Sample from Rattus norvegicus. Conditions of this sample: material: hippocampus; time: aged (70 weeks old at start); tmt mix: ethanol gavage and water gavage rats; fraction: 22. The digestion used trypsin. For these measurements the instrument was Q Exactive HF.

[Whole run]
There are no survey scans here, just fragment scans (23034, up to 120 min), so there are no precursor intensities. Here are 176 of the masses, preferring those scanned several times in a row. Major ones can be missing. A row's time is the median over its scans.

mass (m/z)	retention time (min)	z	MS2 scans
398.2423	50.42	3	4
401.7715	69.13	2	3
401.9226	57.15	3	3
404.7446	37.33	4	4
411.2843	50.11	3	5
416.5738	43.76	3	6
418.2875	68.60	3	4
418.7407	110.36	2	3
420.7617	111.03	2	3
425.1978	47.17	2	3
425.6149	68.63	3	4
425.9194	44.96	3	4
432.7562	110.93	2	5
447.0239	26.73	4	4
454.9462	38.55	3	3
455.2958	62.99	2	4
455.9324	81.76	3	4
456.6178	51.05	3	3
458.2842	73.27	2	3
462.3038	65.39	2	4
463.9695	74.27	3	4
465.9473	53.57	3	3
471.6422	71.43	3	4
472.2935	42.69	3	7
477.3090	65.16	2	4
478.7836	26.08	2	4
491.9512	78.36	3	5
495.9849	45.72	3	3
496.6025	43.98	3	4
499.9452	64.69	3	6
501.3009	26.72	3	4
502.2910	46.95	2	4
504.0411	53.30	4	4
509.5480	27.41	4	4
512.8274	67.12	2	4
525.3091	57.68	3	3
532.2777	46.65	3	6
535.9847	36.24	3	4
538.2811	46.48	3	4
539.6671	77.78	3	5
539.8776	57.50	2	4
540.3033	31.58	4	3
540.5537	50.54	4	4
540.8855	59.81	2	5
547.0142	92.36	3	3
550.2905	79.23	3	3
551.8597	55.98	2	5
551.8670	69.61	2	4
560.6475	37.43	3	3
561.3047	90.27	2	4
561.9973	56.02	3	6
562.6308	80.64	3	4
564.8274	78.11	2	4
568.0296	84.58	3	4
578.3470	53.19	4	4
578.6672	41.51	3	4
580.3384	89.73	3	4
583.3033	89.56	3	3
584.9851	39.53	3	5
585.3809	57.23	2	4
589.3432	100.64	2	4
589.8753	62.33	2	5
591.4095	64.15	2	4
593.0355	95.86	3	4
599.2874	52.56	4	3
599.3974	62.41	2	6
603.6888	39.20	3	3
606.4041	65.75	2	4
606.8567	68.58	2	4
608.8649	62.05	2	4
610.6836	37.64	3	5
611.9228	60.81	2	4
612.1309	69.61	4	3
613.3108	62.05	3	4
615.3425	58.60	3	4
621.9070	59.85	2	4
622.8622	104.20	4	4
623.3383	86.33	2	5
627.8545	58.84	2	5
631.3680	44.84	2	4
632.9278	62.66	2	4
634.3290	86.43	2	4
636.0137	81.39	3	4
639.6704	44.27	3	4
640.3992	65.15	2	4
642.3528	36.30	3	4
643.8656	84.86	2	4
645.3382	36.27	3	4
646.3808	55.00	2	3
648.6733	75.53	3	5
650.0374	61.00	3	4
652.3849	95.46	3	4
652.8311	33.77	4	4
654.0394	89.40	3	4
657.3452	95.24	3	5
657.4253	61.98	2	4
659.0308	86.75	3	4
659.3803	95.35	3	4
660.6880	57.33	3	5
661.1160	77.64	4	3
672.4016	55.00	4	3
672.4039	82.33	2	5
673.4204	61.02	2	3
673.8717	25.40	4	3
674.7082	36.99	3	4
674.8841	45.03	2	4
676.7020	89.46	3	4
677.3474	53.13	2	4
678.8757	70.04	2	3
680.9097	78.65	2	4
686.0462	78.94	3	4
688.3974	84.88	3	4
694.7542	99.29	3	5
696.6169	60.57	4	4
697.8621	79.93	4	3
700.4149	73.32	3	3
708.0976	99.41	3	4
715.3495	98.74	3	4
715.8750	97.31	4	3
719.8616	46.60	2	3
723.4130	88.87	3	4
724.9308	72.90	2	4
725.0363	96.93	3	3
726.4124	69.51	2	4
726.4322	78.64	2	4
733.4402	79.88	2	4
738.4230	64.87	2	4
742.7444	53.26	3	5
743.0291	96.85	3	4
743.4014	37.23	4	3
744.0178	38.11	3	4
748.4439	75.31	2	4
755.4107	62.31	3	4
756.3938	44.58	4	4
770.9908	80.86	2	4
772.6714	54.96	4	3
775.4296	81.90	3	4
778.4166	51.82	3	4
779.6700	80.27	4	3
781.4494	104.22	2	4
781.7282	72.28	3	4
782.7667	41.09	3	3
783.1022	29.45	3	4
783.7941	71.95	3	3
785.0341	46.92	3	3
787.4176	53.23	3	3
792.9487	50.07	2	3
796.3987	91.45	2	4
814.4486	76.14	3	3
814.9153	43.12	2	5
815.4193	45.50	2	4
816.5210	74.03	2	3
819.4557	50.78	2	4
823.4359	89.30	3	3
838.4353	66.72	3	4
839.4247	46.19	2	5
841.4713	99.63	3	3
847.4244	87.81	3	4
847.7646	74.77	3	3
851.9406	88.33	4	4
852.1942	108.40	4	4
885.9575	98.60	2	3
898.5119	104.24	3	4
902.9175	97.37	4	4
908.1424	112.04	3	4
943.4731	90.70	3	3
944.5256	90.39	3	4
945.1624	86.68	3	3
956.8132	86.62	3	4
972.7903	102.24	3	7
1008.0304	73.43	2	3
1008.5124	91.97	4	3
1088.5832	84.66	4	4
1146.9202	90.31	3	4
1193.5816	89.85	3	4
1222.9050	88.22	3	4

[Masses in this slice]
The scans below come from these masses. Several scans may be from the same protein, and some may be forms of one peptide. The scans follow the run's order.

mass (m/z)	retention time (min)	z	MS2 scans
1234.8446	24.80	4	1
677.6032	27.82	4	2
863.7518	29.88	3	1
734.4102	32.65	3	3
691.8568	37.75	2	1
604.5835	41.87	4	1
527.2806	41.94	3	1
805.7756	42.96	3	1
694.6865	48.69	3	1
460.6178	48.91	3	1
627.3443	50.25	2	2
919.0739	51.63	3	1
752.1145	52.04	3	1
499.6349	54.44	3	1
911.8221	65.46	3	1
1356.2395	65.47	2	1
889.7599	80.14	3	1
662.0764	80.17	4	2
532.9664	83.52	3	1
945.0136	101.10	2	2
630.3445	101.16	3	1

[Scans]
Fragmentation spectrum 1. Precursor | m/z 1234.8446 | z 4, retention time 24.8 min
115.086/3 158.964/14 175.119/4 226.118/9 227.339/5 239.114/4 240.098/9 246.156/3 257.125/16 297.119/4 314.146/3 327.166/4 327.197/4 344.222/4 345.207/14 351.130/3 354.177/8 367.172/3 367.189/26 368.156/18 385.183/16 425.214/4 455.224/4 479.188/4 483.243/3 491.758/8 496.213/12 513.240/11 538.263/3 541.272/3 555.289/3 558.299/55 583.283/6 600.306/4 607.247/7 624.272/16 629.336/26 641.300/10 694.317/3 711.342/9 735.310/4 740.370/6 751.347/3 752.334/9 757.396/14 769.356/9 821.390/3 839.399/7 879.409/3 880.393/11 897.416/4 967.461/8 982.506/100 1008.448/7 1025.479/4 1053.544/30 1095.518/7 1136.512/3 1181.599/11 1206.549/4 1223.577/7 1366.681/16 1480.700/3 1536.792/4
Assigned peaks: none made
Candidates: no peptide assigned

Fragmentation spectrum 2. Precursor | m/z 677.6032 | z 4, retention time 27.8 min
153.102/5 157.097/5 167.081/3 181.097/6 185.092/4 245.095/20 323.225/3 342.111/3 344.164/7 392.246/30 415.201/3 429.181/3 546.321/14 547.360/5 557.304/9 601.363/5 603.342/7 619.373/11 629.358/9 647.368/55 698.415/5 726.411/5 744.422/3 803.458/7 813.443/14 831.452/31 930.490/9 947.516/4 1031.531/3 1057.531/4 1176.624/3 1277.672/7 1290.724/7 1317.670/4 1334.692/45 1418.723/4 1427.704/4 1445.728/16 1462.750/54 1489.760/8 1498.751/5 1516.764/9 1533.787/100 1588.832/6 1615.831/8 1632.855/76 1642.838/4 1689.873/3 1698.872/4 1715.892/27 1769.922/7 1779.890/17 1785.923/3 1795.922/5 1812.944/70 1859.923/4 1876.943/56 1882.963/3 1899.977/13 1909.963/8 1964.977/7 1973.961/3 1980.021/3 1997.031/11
Assigned peaks: y5 557.304, y8 947.516, y10 1176.624, y11 1277.672, y12 1334.692, y13 1462.750, y14 1533.787, y15 1632.855, y16 1779.890, y17 1876.943, b1 392.246, b3 546.321, b4 647.368, b5 744.422, b6 831.452, y8-NH3 930.490, y9-NH3 1031.531, y12-NH3 1317.670, y13-NH3 1445.728, y14-NH3 1516.764, y15-NH3 1615.831, y16-CH4SO 1715.892, y17-CH4SO 1812.944, y17-NH3 1859.923, y18-CH4SO 1899.977, y19-CH4SO 1997.031, b4-H2O 629.358, b5-H2O 726.411, b6-H2O 813.443, b8-H2O 1057.531, a4 619.373, a6 803.458, int. PS-CO 157.097, int. PS-H2O 167.081, int. PS 185.092, int. PM(+15.99) 245.095, int. PM(+15.99)V 344.164, int. PM(+15.99)VA 415.201, int. PSPM(+15.99) 429.181
Candidates:
1. (+304.21)-SPGTPSPM(+15.99)VAQGTQTPHRPSTPR: 0.99
From: a variant or close relative of Protein bassoon (Bsn, O88778)

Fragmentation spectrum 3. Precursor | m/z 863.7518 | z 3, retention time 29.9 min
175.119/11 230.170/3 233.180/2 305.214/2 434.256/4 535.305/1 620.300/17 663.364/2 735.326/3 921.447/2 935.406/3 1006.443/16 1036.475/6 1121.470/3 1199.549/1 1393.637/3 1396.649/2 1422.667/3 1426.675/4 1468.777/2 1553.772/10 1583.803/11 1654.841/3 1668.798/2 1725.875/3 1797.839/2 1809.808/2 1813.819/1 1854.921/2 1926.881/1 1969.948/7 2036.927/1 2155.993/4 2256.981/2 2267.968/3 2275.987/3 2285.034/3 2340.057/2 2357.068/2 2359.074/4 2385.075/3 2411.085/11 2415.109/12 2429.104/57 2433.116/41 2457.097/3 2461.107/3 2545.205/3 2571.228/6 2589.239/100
Assigned peaks: y1 175.119, y6 620.300, y7 735.326, y9 935.406, y10 1006.443, y11 1121.470, y12 1553.772, y13 1668.798, y14 1797.839, y15 1926.881, y17 2155.993, b1 434.256, b2 535.305, b3 663.364, b5 921.447, b6 1036.475, b7 1468.777, b8 1583.803, b9 1654.841, b10 1725.875, b11 1854.921, b12 1969.948, b17 2415.109, y16-H2O 2036.927, b17-NH3++ 1199.549, prec 2589.239, cleaved tag 305.214
Candidates:
1. (+304.21)-ETQEEDK(+304.21)DAAEDSATADR: 0.99
From: N-terminal kinase-like protein (Scyl1, Q5M9F8)

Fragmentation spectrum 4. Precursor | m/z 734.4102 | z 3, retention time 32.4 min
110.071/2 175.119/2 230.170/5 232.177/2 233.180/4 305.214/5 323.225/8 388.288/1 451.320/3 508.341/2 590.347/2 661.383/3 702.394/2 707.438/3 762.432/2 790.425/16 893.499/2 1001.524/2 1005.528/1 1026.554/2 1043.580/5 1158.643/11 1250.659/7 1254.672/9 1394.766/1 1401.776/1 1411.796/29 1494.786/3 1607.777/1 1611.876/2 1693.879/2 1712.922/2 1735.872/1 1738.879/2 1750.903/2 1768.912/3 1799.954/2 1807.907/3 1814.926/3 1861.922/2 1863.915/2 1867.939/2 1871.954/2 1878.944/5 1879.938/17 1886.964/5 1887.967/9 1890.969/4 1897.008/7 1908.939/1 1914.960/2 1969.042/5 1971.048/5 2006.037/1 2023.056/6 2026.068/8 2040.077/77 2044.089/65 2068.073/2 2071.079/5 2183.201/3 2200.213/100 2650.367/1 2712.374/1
Assigned peaks: y1 451.320, y2 508.341, y4 707.438, y6 893.499, y9 1158.643, y11 1411.796, y13 1611.876, y14 1712.922, y15 1799.954, b3 590.347, b4 661.383, b5 790.425, b7 1043.580, b12 1494.786, b14 1693.879, b15 1750.903, y11-NH3 1394.766, b7-NH3 1026.554, a5 762.432, cleaved tag 305.214
Candidates:
1. (+304.21)-PSTAEPRPPAGEAQGK(+304.21): 0.99
From: Protein bassoon (Bsn, O88778)

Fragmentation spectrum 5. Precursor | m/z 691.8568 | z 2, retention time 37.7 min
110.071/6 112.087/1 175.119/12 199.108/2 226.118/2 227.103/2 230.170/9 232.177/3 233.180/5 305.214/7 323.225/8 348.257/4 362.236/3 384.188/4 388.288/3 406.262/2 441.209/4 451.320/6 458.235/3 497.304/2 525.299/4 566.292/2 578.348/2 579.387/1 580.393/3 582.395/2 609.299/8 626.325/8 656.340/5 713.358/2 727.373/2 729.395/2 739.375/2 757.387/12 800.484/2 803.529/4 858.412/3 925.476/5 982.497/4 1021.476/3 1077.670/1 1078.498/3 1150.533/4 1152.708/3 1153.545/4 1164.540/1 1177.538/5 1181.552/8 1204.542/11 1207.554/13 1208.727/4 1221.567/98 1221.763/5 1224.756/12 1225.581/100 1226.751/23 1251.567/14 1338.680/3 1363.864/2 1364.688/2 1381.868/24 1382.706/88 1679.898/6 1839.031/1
Assigned peaks: y1 175.119, y4 458.235, y6 626.325, y7 727.373, y8 858.412, y9 1021.476, b1 362.236, b2 525.299, b3 656.340, b4 757.387, b6 925.476, b7 982.497, y3-NH3 384.188, y4-NH3 441.209, y6-NH3 609.299, b4-H2O 739.375, a2 497.304, a4 729.395, prec 1382.706, Imm-R-NH3 112.087, cleaved tag 305.214
Candidates:
1. (+304.21)-GYMTPAGPER: 0.90
From: Protein bassoon (Bsn, O88778)

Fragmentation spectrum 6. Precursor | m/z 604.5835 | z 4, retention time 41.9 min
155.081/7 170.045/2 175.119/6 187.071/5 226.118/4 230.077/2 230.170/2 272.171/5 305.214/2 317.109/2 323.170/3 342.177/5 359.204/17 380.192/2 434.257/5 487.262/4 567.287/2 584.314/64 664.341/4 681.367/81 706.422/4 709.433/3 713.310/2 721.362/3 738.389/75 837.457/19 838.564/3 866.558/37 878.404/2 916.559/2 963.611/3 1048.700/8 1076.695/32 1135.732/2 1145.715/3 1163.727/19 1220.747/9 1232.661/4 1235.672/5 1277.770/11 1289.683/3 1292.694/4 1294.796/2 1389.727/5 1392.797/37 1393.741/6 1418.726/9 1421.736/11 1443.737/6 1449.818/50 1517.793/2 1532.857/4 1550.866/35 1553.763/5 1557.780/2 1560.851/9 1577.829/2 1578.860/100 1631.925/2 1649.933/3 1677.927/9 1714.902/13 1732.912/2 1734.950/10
Assigned peaks: y1 175.119, y3 359.204, y4 487.262, y5 584.314, y6 681.367, y7 738.389, y8 837.457, b1 434.257, b2 866.558, b3 963.611, b4 1076.695, b5 1163.727, b6 1220.747, b7 1277.770, b8 1392.797, b9 1449.818, b10 1578.860, b11 1677.927, b12 1734.950, y3-NH3 342.177, y5-NH3 567.287, y6-NH3 664.341, y7-NH3 721.362, b5-H2O 1145.715, b10-H2O 1560.851, a2 838.564, a4 1048.700, a5 1135.732, a10 1550.866, a11 1649.933, int. GP 155.081, int. GE 187.071, int. PQ 226.118, int. GGD 230.077, int. SGGD 317.109, int. PPQ 323.170, int. GPPQ 380.192, cleaved tag 305.214
Candidates:
1. (+304.21)-EK(+304.21)PLSGGDGEVGPPQPSR: 0.99
From: Protein bassoon (Bsn, O88778)

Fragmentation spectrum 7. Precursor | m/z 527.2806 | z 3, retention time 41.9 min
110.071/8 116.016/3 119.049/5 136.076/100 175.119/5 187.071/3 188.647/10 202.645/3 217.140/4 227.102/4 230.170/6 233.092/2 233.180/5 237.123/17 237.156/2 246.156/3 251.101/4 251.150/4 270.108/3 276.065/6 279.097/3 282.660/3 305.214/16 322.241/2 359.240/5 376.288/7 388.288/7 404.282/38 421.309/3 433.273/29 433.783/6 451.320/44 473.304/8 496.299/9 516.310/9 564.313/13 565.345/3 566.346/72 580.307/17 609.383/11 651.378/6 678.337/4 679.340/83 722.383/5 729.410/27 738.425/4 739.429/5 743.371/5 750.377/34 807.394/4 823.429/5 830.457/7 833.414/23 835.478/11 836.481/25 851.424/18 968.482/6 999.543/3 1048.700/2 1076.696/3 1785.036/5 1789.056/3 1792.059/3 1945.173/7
Assigned peaks: y1 451.320, y2 566.346, y3 729.410, y4 830.457, b1 404.282, b2 564.313, b3 679.340, b4 750.377, b5 851.424, b5-H2O 833.414, a1 376.288, a4 722.383, a5 823.429, int. DA 187.071, int. YD-CO 251.101, int. C(+57.02)D 276.065, int. YD 279.097, Imm-Y 136.076, cleaved tag 305.214
Candidates:
1. (+304.21)-VC(+57.02)DATYDK(+304.21): 0.99
From: Protein tyrosine phosphatase type IVA 2 (Ptp4a2, Q6P9X4)

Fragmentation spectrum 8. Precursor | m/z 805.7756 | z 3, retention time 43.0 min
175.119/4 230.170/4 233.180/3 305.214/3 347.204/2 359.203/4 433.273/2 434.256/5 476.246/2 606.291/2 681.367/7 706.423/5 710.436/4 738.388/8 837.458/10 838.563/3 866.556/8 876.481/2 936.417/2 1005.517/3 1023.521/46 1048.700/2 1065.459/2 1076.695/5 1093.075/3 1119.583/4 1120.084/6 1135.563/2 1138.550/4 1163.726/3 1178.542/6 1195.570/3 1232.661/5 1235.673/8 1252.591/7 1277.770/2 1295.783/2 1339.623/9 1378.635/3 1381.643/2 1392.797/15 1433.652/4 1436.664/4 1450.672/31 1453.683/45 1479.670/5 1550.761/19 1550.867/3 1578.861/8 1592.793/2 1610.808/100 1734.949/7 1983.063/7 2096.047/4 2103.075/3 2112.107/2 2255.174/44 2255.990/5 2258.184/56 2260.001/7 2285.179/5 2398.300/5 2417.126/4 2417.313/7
Same neutral mass as scan 6, in a different charge state. Shared peaks include scan 6's b8, b10, b12, y1, y3, y6, y7 and y8.
Assigned peaks: y1 175.119, y3 359.203, y6 681.367, y7 738.388, y8 837.458, y10 1023.521, y11 1138.550, y12 1195.570, y13 1252.591, y14 1339.623, b1 434.256, b2 866.556, b4 1076.695, b5 1163.726, b7 1277.770, b8 1392.797, b10 1578.861, b12 1734.949, y10-H2O 1005.517, y12-NH3 1178.542, a2 838.563, a4 1048.700, a10 1550.867, cleaved tag 305.214
Candidates:
1. (+304.21)-EK(+304.21)PLSGGDGEVGPPQPSR: 0.99
From: Protein bassoon (Bsn, O88778)

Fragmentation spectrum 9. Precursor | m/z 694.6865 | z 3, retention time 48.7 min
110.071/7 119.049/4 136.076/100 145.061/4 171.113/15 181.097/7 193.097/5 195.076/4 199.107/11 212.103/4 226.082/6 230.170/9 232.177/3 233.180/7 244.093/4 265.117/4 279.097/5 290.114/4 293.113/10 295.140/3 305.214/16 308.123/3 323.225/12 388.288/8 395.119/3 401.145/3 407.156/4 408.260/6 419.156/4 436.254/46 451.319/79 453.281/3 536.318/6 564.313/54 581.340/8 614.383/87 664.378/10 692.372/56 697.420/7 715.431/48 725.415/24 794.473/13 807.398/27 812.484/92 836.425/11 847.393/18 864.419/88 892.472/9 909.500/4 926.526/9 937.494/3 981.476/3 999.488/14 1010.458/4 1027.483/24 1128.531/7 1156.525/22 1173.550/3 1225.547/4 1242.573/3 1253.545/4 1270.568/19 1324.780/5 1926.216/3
Assigned peaks: y1 451.319, y2 614.383, y3 715.431, y4 812.484, y5 926.526, b1 436.254, b2 564.313, b3 692.372, b4 807.398, b5 864.419, b6 1027.483, b7 1156.525, b8 1270.568, y3-H2O 697.420, y4-H2O 794.473, y5-NH3 909.500, b5-NH3 847.393, b6-NH3 1010.458, b8-NH3 1253.545, a1 408.260, a2 536.318, a3 664.378, a5 836.425, a6 999.488, a7 1128.531, a8 1242.573, int. PT-CO 171.113, int. PT-H2O 181.097, int. PT 199.107, int. NP 212.103, int. QN(+0.98) 244.093, int. TY 265.117, int. YE 293.113, int. YEN 407.156, Imm-Y 136.076, cleaved tag 305.214
Candidates:
1. (+304.21)-MQQN(+0.98)GYENPTYK(+304.21): 0.99
From: Amyloid-beta precursor protein (App, P08592)

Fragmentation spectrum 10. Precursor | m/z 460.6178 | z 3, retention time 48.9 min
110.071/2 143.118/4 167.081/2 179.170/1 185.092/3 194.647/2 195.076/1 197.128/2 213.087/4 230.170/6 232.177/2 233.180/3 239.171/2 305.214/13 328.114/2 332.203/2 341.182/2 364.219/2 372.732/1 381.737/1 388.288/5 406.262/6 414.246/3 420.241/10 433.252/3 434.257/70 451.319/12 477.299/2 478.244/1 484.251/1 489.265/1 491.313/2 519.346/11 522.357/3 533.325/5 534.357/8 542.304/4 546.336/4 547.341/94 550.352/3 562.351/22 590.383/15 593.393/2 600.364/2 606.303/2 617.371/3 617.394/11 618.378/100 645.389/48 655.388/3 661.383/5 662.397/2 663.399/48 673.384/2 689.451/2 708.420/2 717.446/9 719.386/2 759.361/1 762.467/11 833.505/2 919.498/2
Assigned peaks: y1 451.319, y3 663.399, y3++ 332.203, y4 762.467, y4++ 381.737, b3 618.378, b4 717.446, y3-H2O 645.389, y4-H2O++ 372.732, b3-H2O 600.364, a3 590.383, a4 689.451, int. PD-CO 185.092, int. VP 197.128, int. PD 213.087, cleaved tag 305.214
Candidates:
1. (+304.21)-ALEVPDK(+304.21): 0.55
From: RCG43676, isoform CRA_a (Rpl7l1, A6JIL8), if the peptide is right

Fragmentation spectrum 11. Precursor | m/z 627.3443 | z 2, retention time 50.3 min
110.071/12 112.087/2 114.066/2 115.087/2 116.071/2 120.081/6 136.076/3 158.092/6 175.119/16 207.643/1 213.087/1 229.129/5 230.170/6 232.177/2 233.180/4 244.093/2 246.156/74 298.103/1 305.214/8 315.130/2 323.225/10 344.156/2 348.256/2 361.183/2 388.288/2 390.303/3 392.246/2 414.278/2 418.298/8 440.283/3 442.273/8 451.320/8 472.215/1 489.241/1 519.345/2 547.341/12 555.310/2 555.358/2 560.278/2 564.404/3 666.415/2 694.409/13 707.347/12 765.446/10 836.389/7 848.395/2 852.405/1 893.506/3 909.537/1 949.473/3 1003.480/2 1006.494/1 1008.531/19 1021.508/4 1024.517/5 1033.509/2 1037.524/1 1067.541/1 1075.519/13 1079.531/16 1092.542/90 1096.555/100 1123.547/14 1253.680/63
Assigned peaks: y1 175.119, y2 246.156, y3 361.183, y4 489.241, y5 560.278, y6 707.347, y7 836.389, b1 418.298, b2 547.341, b3 694.409, b4 765.446, b5 893.506, b6 1008.531, y1-NH3 158.092, y2-NH3 229.129, y3-NH3 344.156, y4-NH3 472.215, a1 390.303, a2 519.345, a3 666.415, prec 1253.680, int. AQD 315.130, Imm-R-NH3 112.087, Imm-F 120.081, cleaved tag 305.214
Candidates:
1. (+304.21)-LEFAQDAR: 0.99
From: [F-actin]-monooxygenase MICAL1 (Mical1, D3ZBP4)

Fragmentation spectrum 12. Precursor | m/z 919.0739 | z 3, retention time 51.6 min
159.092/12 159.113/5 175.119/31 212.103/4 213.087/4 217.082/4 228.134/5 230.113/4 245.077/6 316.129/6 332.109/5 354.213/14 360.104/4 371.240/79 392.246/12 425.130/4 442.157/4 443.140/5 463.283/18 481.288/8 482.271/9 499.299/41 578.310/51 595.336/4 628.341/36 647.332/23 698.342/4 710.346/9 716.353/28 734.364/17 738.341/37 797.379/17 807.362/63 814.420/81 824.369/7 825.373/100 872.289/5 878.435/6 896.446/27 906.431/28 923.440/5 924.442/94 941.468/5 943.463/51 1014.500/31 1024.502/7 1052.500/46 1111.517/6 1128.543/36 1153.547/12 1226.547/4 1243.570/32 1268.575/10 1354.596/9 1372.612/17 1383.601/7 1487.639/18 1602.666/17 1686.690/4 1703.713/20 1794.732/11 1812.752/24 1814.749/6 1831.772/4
Assigned peaks: y1 175.119, y3 371.240, y4 499.299, y5 628.341, y6 814.420, y7 943.463, y8 1014.500, y9 1128.543, y10 1243.570, y11 1372.612, y12 1487.639, y13 1602.666, y14 1703.713, y15 1831.772, b1 392.246, b2 463.283, b3 578.310, b4 738.341, b5 825.373, b6 924.442, b7 1052.500, b8 1153.547, b9 1268.575, b10 1383.601, b14 1812.752, y3-NH3 354.213, y4-H2O 481.288, y4-NH3 482.271, y9-NH3 1111.517, y10-NH3 1226.547, y11-H2O 1354.596, y14-NH3 1686.690, y15-NH3 1814.749, b5-H2O 807.362, b6-H2O 906.431, b14-H2O 1794.732, a4 710.346, a5 797.379, a6 896.446, a7 1024.502, int. QT-H2O 212.103, int. TD 217.082, int. VQ 228.134, int. QT 230.113, int. DE 245.077, int. EW 316.129, int. TDD 332.109, int. DDE 360.104, Imm-W 159.092
Candidates:
1. (+304.21)-SADC(+57.02)SVQTDDEDNAEWEQPVR: 0.99
From: Protein bassoon (Bsn, O88778)

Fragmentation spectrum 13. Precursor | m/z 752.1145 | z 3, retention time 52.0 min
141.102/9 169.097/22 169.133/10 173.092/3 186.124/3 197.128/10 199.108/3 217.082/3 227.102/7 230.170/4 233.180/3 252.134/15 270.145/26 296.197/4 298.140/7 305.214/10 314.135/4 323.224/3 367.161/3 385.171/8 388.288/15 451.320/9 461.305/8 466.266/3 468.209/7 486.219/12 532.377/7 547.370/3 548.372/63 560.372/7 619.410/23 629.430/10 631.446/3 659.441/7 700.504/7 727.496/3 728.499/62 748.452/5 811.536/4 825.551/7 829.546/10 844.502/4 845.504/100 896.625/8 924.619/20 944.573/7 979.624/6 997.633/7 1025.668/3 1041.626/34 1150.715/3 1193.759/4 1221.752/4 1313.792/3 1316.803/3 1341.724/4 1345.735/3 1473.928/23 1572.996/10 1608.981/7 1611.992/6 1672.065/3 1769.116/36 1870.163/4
Assigned peaks: y1 451.320, y2 548.372, y3 619.410, y4 748.452, y5 845.504, y6 944.573, y7 1041.626, y8 1473.928, y9 1572.996, y10 1672.065, y11 1769.116, y12 1870.163, b2 217.082, b3 314.135, b4 385.171, b5 486.219, b4-H2O 367.161, b5-H2O 468.209, int. PA-CO 141.102, int. PA 169.097, int. PV-CO 169.133, int. AT 173.092, int. PV 197.128, int. TP 199.108, int. PE 227.102, int. PAT-H2O 252.134, int. PAT 270.145, int. PVV 296.197, int. PEA 298.140, int. PATPV 466.266, int. VK(+304.21) 532.377, int. VK(+304.21)P 629.430, int. VVK(+304.21) 631.446, int. PVVK(+304.21) 728.499, int. PVVK(+304.21)P 825.551, int. PVVK(+304.21)PV 924.619, cleaved tag 305.214
Candidates:
1. TDPATPVVK(+304.21)PVPEAPK(+304.21): 0.99
From: Protein bassoon (Bsn, O88778)

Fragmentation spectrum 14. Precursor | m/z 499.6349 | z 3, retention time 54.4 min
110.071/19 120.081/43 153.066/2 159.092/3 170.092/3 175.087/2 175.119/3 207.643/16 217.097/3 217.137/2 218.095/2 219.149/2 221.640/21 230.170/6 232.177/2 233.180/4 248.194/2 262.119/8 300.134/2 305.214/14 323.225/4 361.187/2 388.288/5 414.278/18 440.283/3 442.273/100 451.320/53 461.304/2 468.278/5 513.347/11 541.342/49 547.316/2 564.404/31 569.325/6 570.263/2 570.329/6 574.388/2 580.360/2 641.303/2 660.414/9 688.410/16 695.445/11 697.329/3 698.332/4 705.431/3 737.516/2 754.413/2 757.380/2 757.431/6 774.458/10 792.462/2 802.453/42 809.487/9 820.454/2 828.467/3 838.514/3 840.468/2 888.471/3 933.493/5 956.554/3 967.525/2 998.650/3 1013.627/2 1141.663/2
Assigned peaks: y1 451.320, y2 564.404, y3 695.445, y4 809.487, y5 956.554, b1 442.273, b1++ 221.640, b2 541.342, b3 688.410, b4 802.453, b5 933.493, y4-NH3 792.462, a1 414.278, a2 513.347, a3 660.414, a4 774.458, int. FN 262.119, int. VFN 361.187, Imm-H 110.071, Imm-F 120.081, cleaved tag 305.214
Candidates:
1. (+304.21)-HVFNMLK(+304.21): 0.99
From: Amyloid-beta precursor protein (App, P08592)

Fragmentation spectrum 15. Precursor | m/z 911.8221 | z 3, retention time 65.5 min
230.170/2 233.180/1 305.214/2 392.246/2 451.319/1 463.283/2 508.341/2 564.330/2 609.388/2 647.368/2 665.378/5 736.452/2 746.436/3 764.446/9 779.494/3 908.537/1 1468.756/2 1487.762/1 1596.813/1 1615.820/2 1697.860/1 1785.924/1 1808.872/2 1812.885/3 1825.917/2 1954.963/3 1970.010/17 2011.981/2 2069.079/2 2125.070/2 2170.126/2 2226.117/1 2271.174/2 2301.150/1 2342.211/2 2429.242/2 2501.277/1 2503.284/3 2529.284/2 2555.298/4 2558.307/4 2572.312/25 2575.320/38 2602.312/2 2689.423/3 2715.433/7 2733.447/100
Assigned peaks: y1 451.319, y2 508.341, y3 609.388, y5 779.494, y6 908.537, y11 1487.762, y13 1615.820, y15 1785.924, y17 1970.010, y18 2069.079, y19 2170.126, y20 2271.174, y21 2342.211, b1 392.246, b2 463.283, b3 564.330, b4 665.378, b5 764.446, b13 1468.756, b14 1596.813, b15 1697.860, b16 1825.917, b17 1954.963, b18 2011.981, b19 2125.070, b20 2226.117, b4-H2O 647.368, b5-H2O 746.436, a5 736.452, prec 2733.447, cleaved tag 305.214
Candidates:
1. (+304.21)-SATTVPSGLGAAEQTQEGLTGK(+304.21) plus a sodium ion in place of a proton (+21.982 Da), site not determined: 0.90
From: a variant or close relative of Protein bassoon (Bsn, O88778)

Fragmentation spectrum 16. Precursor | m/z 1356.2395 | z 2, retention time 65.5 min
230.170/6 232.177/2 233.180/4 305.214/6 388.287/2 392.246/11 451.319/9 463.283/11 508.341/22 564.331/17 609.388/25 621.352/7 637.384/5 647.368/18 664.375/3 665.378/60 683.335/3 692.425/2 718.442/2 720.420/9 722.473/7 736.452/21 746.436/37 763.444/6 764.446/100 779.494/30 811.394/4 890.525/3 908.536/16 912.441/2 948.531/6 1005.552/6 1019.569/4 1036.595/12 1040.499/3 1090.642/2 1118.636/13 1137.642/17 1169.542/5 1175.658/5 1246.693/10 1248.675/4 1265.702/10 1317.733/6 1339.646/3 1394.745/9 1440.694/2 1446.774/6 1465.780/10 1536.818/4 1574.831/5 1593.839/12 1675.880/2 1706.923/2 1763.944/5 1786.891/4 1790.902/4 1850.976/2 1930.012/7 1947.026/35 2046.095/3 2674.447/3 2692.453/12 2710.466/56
Against scan 15, the neutral mass is about 21.98 Da lighter. The peaks in common include scan 15's b3, b4, b5, y1, y2, y3, y5 and y6. Shifted by that mass: that scan's b13 to 1446.774, b14 to 1574.831, b15 to 1675.880, y11 to 1465.780, y13 to 1593.839.
Assigned peaks: y1 451.319, y2 508.341, y3 609.388, y4 722.473, y5 779.494, y6 908.536, y7 1036.595, y8 1137.642, y9 1265.702, y10 1394.745, y11 1465.780, y12 1536.818, y13 1593.839, y14 1706.923, y15 1763.944, y16 1850.976, b1 392.246, b2 463.283, b3 564.331, b4 665.378, b5 764.446, b7 948.531, b8 1005.552, b9 1118.636, b10 1175.658, b11 1246.693, b12 1317.733, b13 1446.774, b14 1574.831, b15 1675.880, y6-H2O 890.525, y7-NH3 1019.569, y9-NH3 1248.675, y17-H2O 1930.012, b4-H2O 647.368, b5-H2O 746.436, a4 637.384, a5 736.452, a9 1090.642, cleaved tag 305.214
Candidates:
1. (+304.21)-SATTVPSGLGAAEQTQEGLTGK(+304.21): 0.99
From: a variant or close relative of Protein bassoon (Bsn, O88778)

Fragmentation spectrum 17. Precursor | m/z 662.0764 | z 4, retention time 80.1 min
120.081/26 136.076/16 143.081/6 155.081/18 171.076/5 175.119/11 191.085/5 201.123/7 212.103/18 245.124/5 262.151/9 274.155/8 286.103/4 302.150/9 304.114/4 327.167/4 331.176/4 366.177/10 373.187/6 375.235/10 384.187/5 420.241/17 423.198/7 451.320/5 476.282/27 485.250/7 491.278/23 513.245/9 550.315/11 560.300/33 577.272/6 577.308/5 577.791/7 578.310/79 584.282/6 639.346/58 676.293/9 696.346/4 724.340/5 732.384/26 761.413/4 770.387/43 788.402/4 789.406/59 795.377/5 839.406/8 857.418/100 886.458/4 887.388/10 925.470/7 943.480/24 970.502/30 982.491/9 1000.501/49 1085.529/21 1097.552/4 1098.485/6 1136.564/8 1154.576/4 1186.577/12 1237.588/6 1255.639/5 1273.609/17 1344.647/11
Assigned peaks: y1 175.119, y2 262.151, y3 375.235, y4 476.282, y5 639.346, y6 770.387, y7 857.418, y8 970.502, y9 1085.529, y10 1186.577, y11 1273.609, y12 1344.647, b1 420.241, b2 491.278, b3 578.310, b5 732.384, b6 789.406, b7 886.458, b8 943.480, b9 1000.501, b10 1097.552, b11 1154.576, y2-NH3 245.124, y7-H2O 839.406, b3-H2O 560.300, b8-H2O 925.470, b9-H2O 982.491, b11-H2O 1136.564, a3 550.315, a6 761.413, int. PG 155.081, int. IS 201.123, int. PGG 212.103, int. STD-H2O 286.103, int. PGF 302.150, int. STD 304.114, int. PGGPG 366.177, int. PGFA 373.187, int. PGGPGG 423.198, int. PGGPGF 513.245, Imm-F 120.081, Imm-Y 136.076
Candidates:
1. (+304.21)-DASPGGPGGPGFASTDISMYTLSR: 0.99
From: Voltage-dependent calcium channel gamma-8 subunit (Cacng8, Q8VHW5)

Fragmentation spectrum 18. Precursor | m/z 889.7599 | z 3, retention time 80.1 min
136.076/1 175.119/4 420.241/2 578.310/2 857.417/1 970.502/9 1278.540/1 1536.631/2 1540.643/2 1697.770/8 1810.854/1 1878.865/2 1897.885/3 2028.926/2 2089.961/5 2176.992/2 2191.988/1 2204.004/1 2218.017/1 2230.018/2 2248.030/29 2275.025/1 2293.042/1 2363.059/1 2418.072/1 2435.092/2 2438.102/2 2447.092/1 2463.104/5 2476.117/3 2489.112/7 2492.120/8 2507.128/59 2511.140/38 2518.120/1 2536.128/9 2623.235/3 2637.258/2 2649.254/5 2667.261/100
Assigned peaks: y1 175.119, y7 857.417, y8 970.502, y18 1878.865, y21 2089.961, y22 2176.992, y23 2248.030, b1 420.241, b3 578.310, b16 1697.770, b17 1810.854, b18 1897.885, b19 2028.926, b20 2191.988, b21 2293.042, y23-H2O 2230.018, b21-H2O 2275.025, prec 2667.261, Imm-Y 136.076
Candidates:
1. (+304.21)-DASPGGPGGPGFASTDISMYTLSR with a sodium ion in place of a proton (+21.982 Da) (unlocalised): 0.40
From: Voltage-dependent calcium channel gamma-8 subunit (Cacng8, Q8VHW5), if the peptide is right

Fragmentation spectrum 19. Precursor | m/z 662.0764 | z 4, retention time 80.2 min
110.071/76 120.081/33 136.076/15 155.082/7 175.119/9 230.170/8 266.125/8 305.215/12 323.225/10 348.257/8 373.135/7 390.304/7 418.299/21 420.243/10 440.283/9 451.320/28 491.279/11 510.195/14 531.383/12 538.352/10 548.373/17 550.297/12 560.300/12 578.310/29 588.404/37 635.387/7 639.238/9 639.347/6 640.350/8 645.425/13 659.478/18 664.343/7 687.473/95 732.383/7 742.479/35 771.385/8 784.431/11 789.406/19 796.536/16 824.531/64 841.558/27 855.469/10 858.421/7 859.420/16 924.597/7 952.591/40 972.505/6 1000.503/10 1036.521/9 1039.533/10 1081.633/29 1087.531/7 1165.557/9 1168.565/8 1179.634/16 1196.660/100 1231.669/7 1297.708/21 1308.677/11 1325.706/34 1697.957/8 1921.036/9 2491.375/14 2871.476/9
The same precursor as scan 17 and at about the same time. The peaks in common include that scan's b1, b2, b3, b5, b6, b9, y1 and y5.
Assigned peaks: y1 175.119, y5 639.347, b1 420.243, b2 491.279, b3 578.310, b5 732.383, b6 789.406, b9 1000.503, y10-H2O 1168.565, b3-H2O 560.300, a9 972.505, Imm-F 120.081, Imm-Y 136.076, cleaved tag 305.215
Candidates:
1. (+304.21)-DASPGGPGGPGFASTDISMYTLSR: 0.90
From: Voltage-dependent calcium channel gamma-8 subunit (Cacng8, Q8VHW5)

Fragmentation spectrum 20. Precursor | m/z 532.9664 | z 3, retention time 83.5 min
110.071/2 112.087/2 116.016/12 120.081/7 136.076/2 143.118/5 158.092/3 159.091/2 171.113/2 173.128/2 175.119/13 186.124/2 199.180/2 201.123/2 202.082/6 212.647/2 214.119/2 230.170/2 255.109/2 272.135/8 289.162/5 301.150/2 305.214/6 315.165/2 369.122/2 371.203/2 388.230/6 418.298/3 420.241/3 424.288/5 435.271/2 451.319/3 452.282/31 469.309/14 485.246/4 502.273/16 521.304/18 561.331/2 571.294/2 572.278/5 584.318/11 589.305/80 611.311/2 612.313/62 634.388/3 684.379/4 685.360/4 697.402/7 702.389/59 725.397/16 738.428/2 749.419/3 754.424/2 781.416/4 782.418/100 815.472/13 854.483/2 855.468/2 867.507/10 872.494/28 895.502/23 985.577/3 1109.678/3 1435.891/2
Assigned peaks: y1 175.119, y2 289.162, y3 388.230, y4 502.273, y5 589.305, y6 702.389, y7 815.472, y8 872.494, y9 985.577, b1 452.282, b2 612.313, b3 725.397, b4 782.418, b5 895.502, y1-NH3 158.092, y2-NH3 272.135, y3-NH3 371.203, y4-NH3 485.246, y5-H2O 571.294, y5-NH3 572.278, y6-H2O 684.379, y6-NH3 685.360, y8-H2O 854.483, y8-NH3 855.468, a1 424.288, a2 584.318, a3 697.402, a4 754.424, a5 867.507, int. LG-CO 143.118, int. LG 171.113, int. LS-CO 173.128, int. NV-CO 186.124, int. LS 201.123, int. SN 202.082, int. NV 214.119, int. SNV 301.150, int. LSN 315.165, Imm-R-NH3 112.087, Imm-F 120.081, cleaved tag 305.214
Candidates:
1. (+304.21)-FC(+57.02)LGLLSNVNR: 0.99
From: Mothers against decapentaplegic homolog 3 (Smad3, P84025) (or a close relative)

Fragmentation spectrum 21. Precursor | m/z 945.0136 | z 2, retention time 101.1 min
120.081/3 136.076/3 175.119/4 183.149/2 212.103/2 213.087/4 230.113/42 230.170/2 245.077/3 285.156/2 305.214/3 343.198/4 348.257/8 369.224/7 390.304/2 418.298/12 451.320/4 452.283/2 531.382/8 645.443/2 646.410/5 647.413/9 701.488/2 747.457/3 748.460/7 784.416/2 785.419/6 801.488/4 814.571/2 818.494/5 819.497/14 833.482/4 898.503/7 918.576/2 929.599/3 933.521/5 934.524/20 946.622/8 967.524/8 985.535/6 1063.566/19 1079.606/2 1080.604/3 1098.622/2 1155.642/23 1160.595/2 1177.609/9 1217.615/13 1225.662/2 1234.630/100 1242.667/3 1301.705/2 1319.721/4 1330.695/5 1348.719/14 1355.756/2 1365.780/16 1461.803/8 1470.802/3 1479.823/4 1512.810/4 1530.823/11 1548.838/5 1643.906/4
Assigned peaks: y2 230.113, y3 343.198, b1 418.298, b2 531.382, b3 646.410, b4 747.457, b5 818.494, b6 933.521, y2-H2O 212.103, y2-NH3 213.087, a1 390.304, cleaved tag 305.214
Candidates:
1. (+304.21)-ILDTADENGLLSLPN: 0.99
From: Endoplasmic reticulum lectin (Erlec1, A6JQD3)

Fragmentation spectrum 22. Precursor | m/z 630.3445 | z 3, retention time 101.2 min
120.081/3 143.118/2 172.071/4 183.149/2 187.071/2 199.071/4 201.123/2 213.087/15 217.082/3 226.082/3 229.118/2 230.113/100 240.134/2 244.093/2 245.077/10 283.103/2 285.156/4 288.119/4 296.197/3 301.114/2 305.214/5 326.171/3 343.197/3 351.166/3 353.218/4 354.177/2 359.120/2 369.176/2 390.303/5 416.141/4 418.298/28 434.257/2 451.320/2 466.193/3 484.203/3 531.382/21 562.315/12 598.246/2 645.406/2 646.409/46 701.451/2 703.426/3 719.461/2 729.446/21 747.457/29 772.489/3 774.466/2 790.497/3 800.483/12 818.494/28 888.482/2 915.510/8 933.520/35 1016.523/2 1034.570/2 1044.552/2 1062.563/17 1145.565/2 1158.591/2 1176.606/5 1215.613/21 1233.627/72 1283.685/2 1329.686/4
Same neutral mass as scan 21, at another charge and at about the same time. The peaks in common include that scan's b1, b2, b3, b4, b5, b6, y2 and y3.
Assigned peaks: y2 230.113, y3 343.197, b1 418.298, b2 531.382, b3 646.409, b4 747.457, b5 818.494, b6 933.520, b7 1062.563, b8 1176.606, b9 1233.627, y2-NH3 213.087, y3-NH3 326.171, b4-H2O 729.446, b5-H2O 800.483, b6-H2O 915.510, b7-H2O 1044.552, b8-H2O 1158.591, b9-H2O 1215.613, b10-NH3 1329.686, a1 390.303, a4 719.461, a5 790.497, a7 1034.570, int. NG 172.071, int. AD 187.071, int. DT-H2O 199.071, int. LS 201.123, int. DT 217.082, int. EN-H2O 226.082, int. LD 229.118, int. EN 244.093, int. DE 245.077, int. ENG-H2O 283.103, int. NGL 285.156, int. DTA 288.119, int. ENG 301.114, int. DEN 359.120, int. DENG 416.141, cleaved tag 305.214
Candidates:
1. (+304.21)-ILDTADENGLLSLPN: 0.99
From: Endoplasmic reticulum lectin (Erlec1, A6JQD3)

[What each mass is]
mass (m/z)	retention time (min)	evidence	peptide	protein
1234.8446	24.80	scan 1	unknown	-
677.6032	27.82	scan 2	(+304.21)-SPGTPSPM(+15.99)VAQGTQTPHRPSTPR	a variant or close relative of Bsn
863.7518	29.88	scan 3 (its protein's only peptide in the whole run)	(+304.21)-ETQEEDK(+304.21)DAAEDSATADR	Scyl1 (rests on one peptide)
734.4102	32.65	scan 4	(+304.21)-PSTAEPRPPAGEAQGK(+304.21)	Bsn
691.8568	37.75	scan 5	(+304.21)-GYMTPAGPER	Bsn
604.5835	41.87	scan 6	(+304.21)-EK(+304.21)PLSGGDGEVGPPQPSR	Bsn
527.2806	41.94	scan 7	(+304.21)-VC(+57.02)DATYDK(+304.21)	Ptp4a2
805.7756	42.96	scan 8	(+304.21)-EK(+304.21)PLSGGDGEVGPPQPSR	Bsn
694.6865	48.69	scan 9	(+304.21)-MQQN(+0.98)GYENPTYK(+304.21)	App
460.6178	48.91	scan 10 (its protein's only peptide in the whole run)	(+304.21)-ALEVPDK(+304.21) (uncertain)	Rpl7l1, if the peptide is right (rests on one peptide)
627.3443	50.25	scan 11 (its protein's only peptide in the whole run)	(+304.21)-LEFAQDAR	Mical1 (rests on one peptide)
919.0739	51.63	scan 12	(+304.21)-SADC(+57.02)SVQTDDEDNAEWEQPVR	Bsn
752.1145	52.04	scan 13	TDPATPVVK(+304.21)PVPEAPK(+304.21)	Bsn
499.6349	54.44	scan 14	(+304.21)-HVFNMLK(+304.21)	App
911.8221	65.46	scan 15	(+304.21)-SATTVPSGLGAAEQTQEGLTGK(+304.21) and a sodium ion in place of a proton (+21.982 Da), position not fixed by the fragments	a variant or close relative of Bsn
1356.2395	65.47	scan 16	(+304.21)-SATTVPSGLGAAEQTQEGLTGK(+304.21)	a variant or close relative of Bsn
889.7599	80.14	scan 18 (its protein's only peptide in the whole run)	(+304.21)-DASPGGPGGPGFASTDISMYTLSR with a sodium ion in place of a proton (+21.982 Da); the site is not settled (only a guess)	Cacng8, if the peptide is right (rests on one peptide)
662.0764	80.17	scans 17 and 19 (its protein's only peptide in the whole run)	(+304.21)-DASPGGPGGPGFASTDISMYTLSR	Cacng8 (rests on one peptide)
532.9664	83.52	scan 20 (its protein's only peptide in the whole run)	(+304.21)-FC(+57.02)LGLLSNVNR	Smad3 (or a close relative) (rests on one peptide)
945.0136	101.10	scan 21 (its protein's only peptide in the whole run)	(+304.21)-ILDTADENGLLSLPN	Erlec1 (rests on one peptide)
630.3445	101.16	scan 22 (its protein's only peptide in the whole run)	(+304.21)-ILDTADENGLLSLPN	Erlec1 (rests on one peptide)

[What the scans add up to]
- Scans 2, 4, 5, 6, 8, 12, 13, 15 and 16: 7 peptides of Protein bassoon (Bsn, O88778) or of its close relatives.
- Scans 9 and 14: 2 peptides of Amyloid-beta precursor protein (App, P08592). These scans cover residues 489-495 and 752-763 of its 770 residues.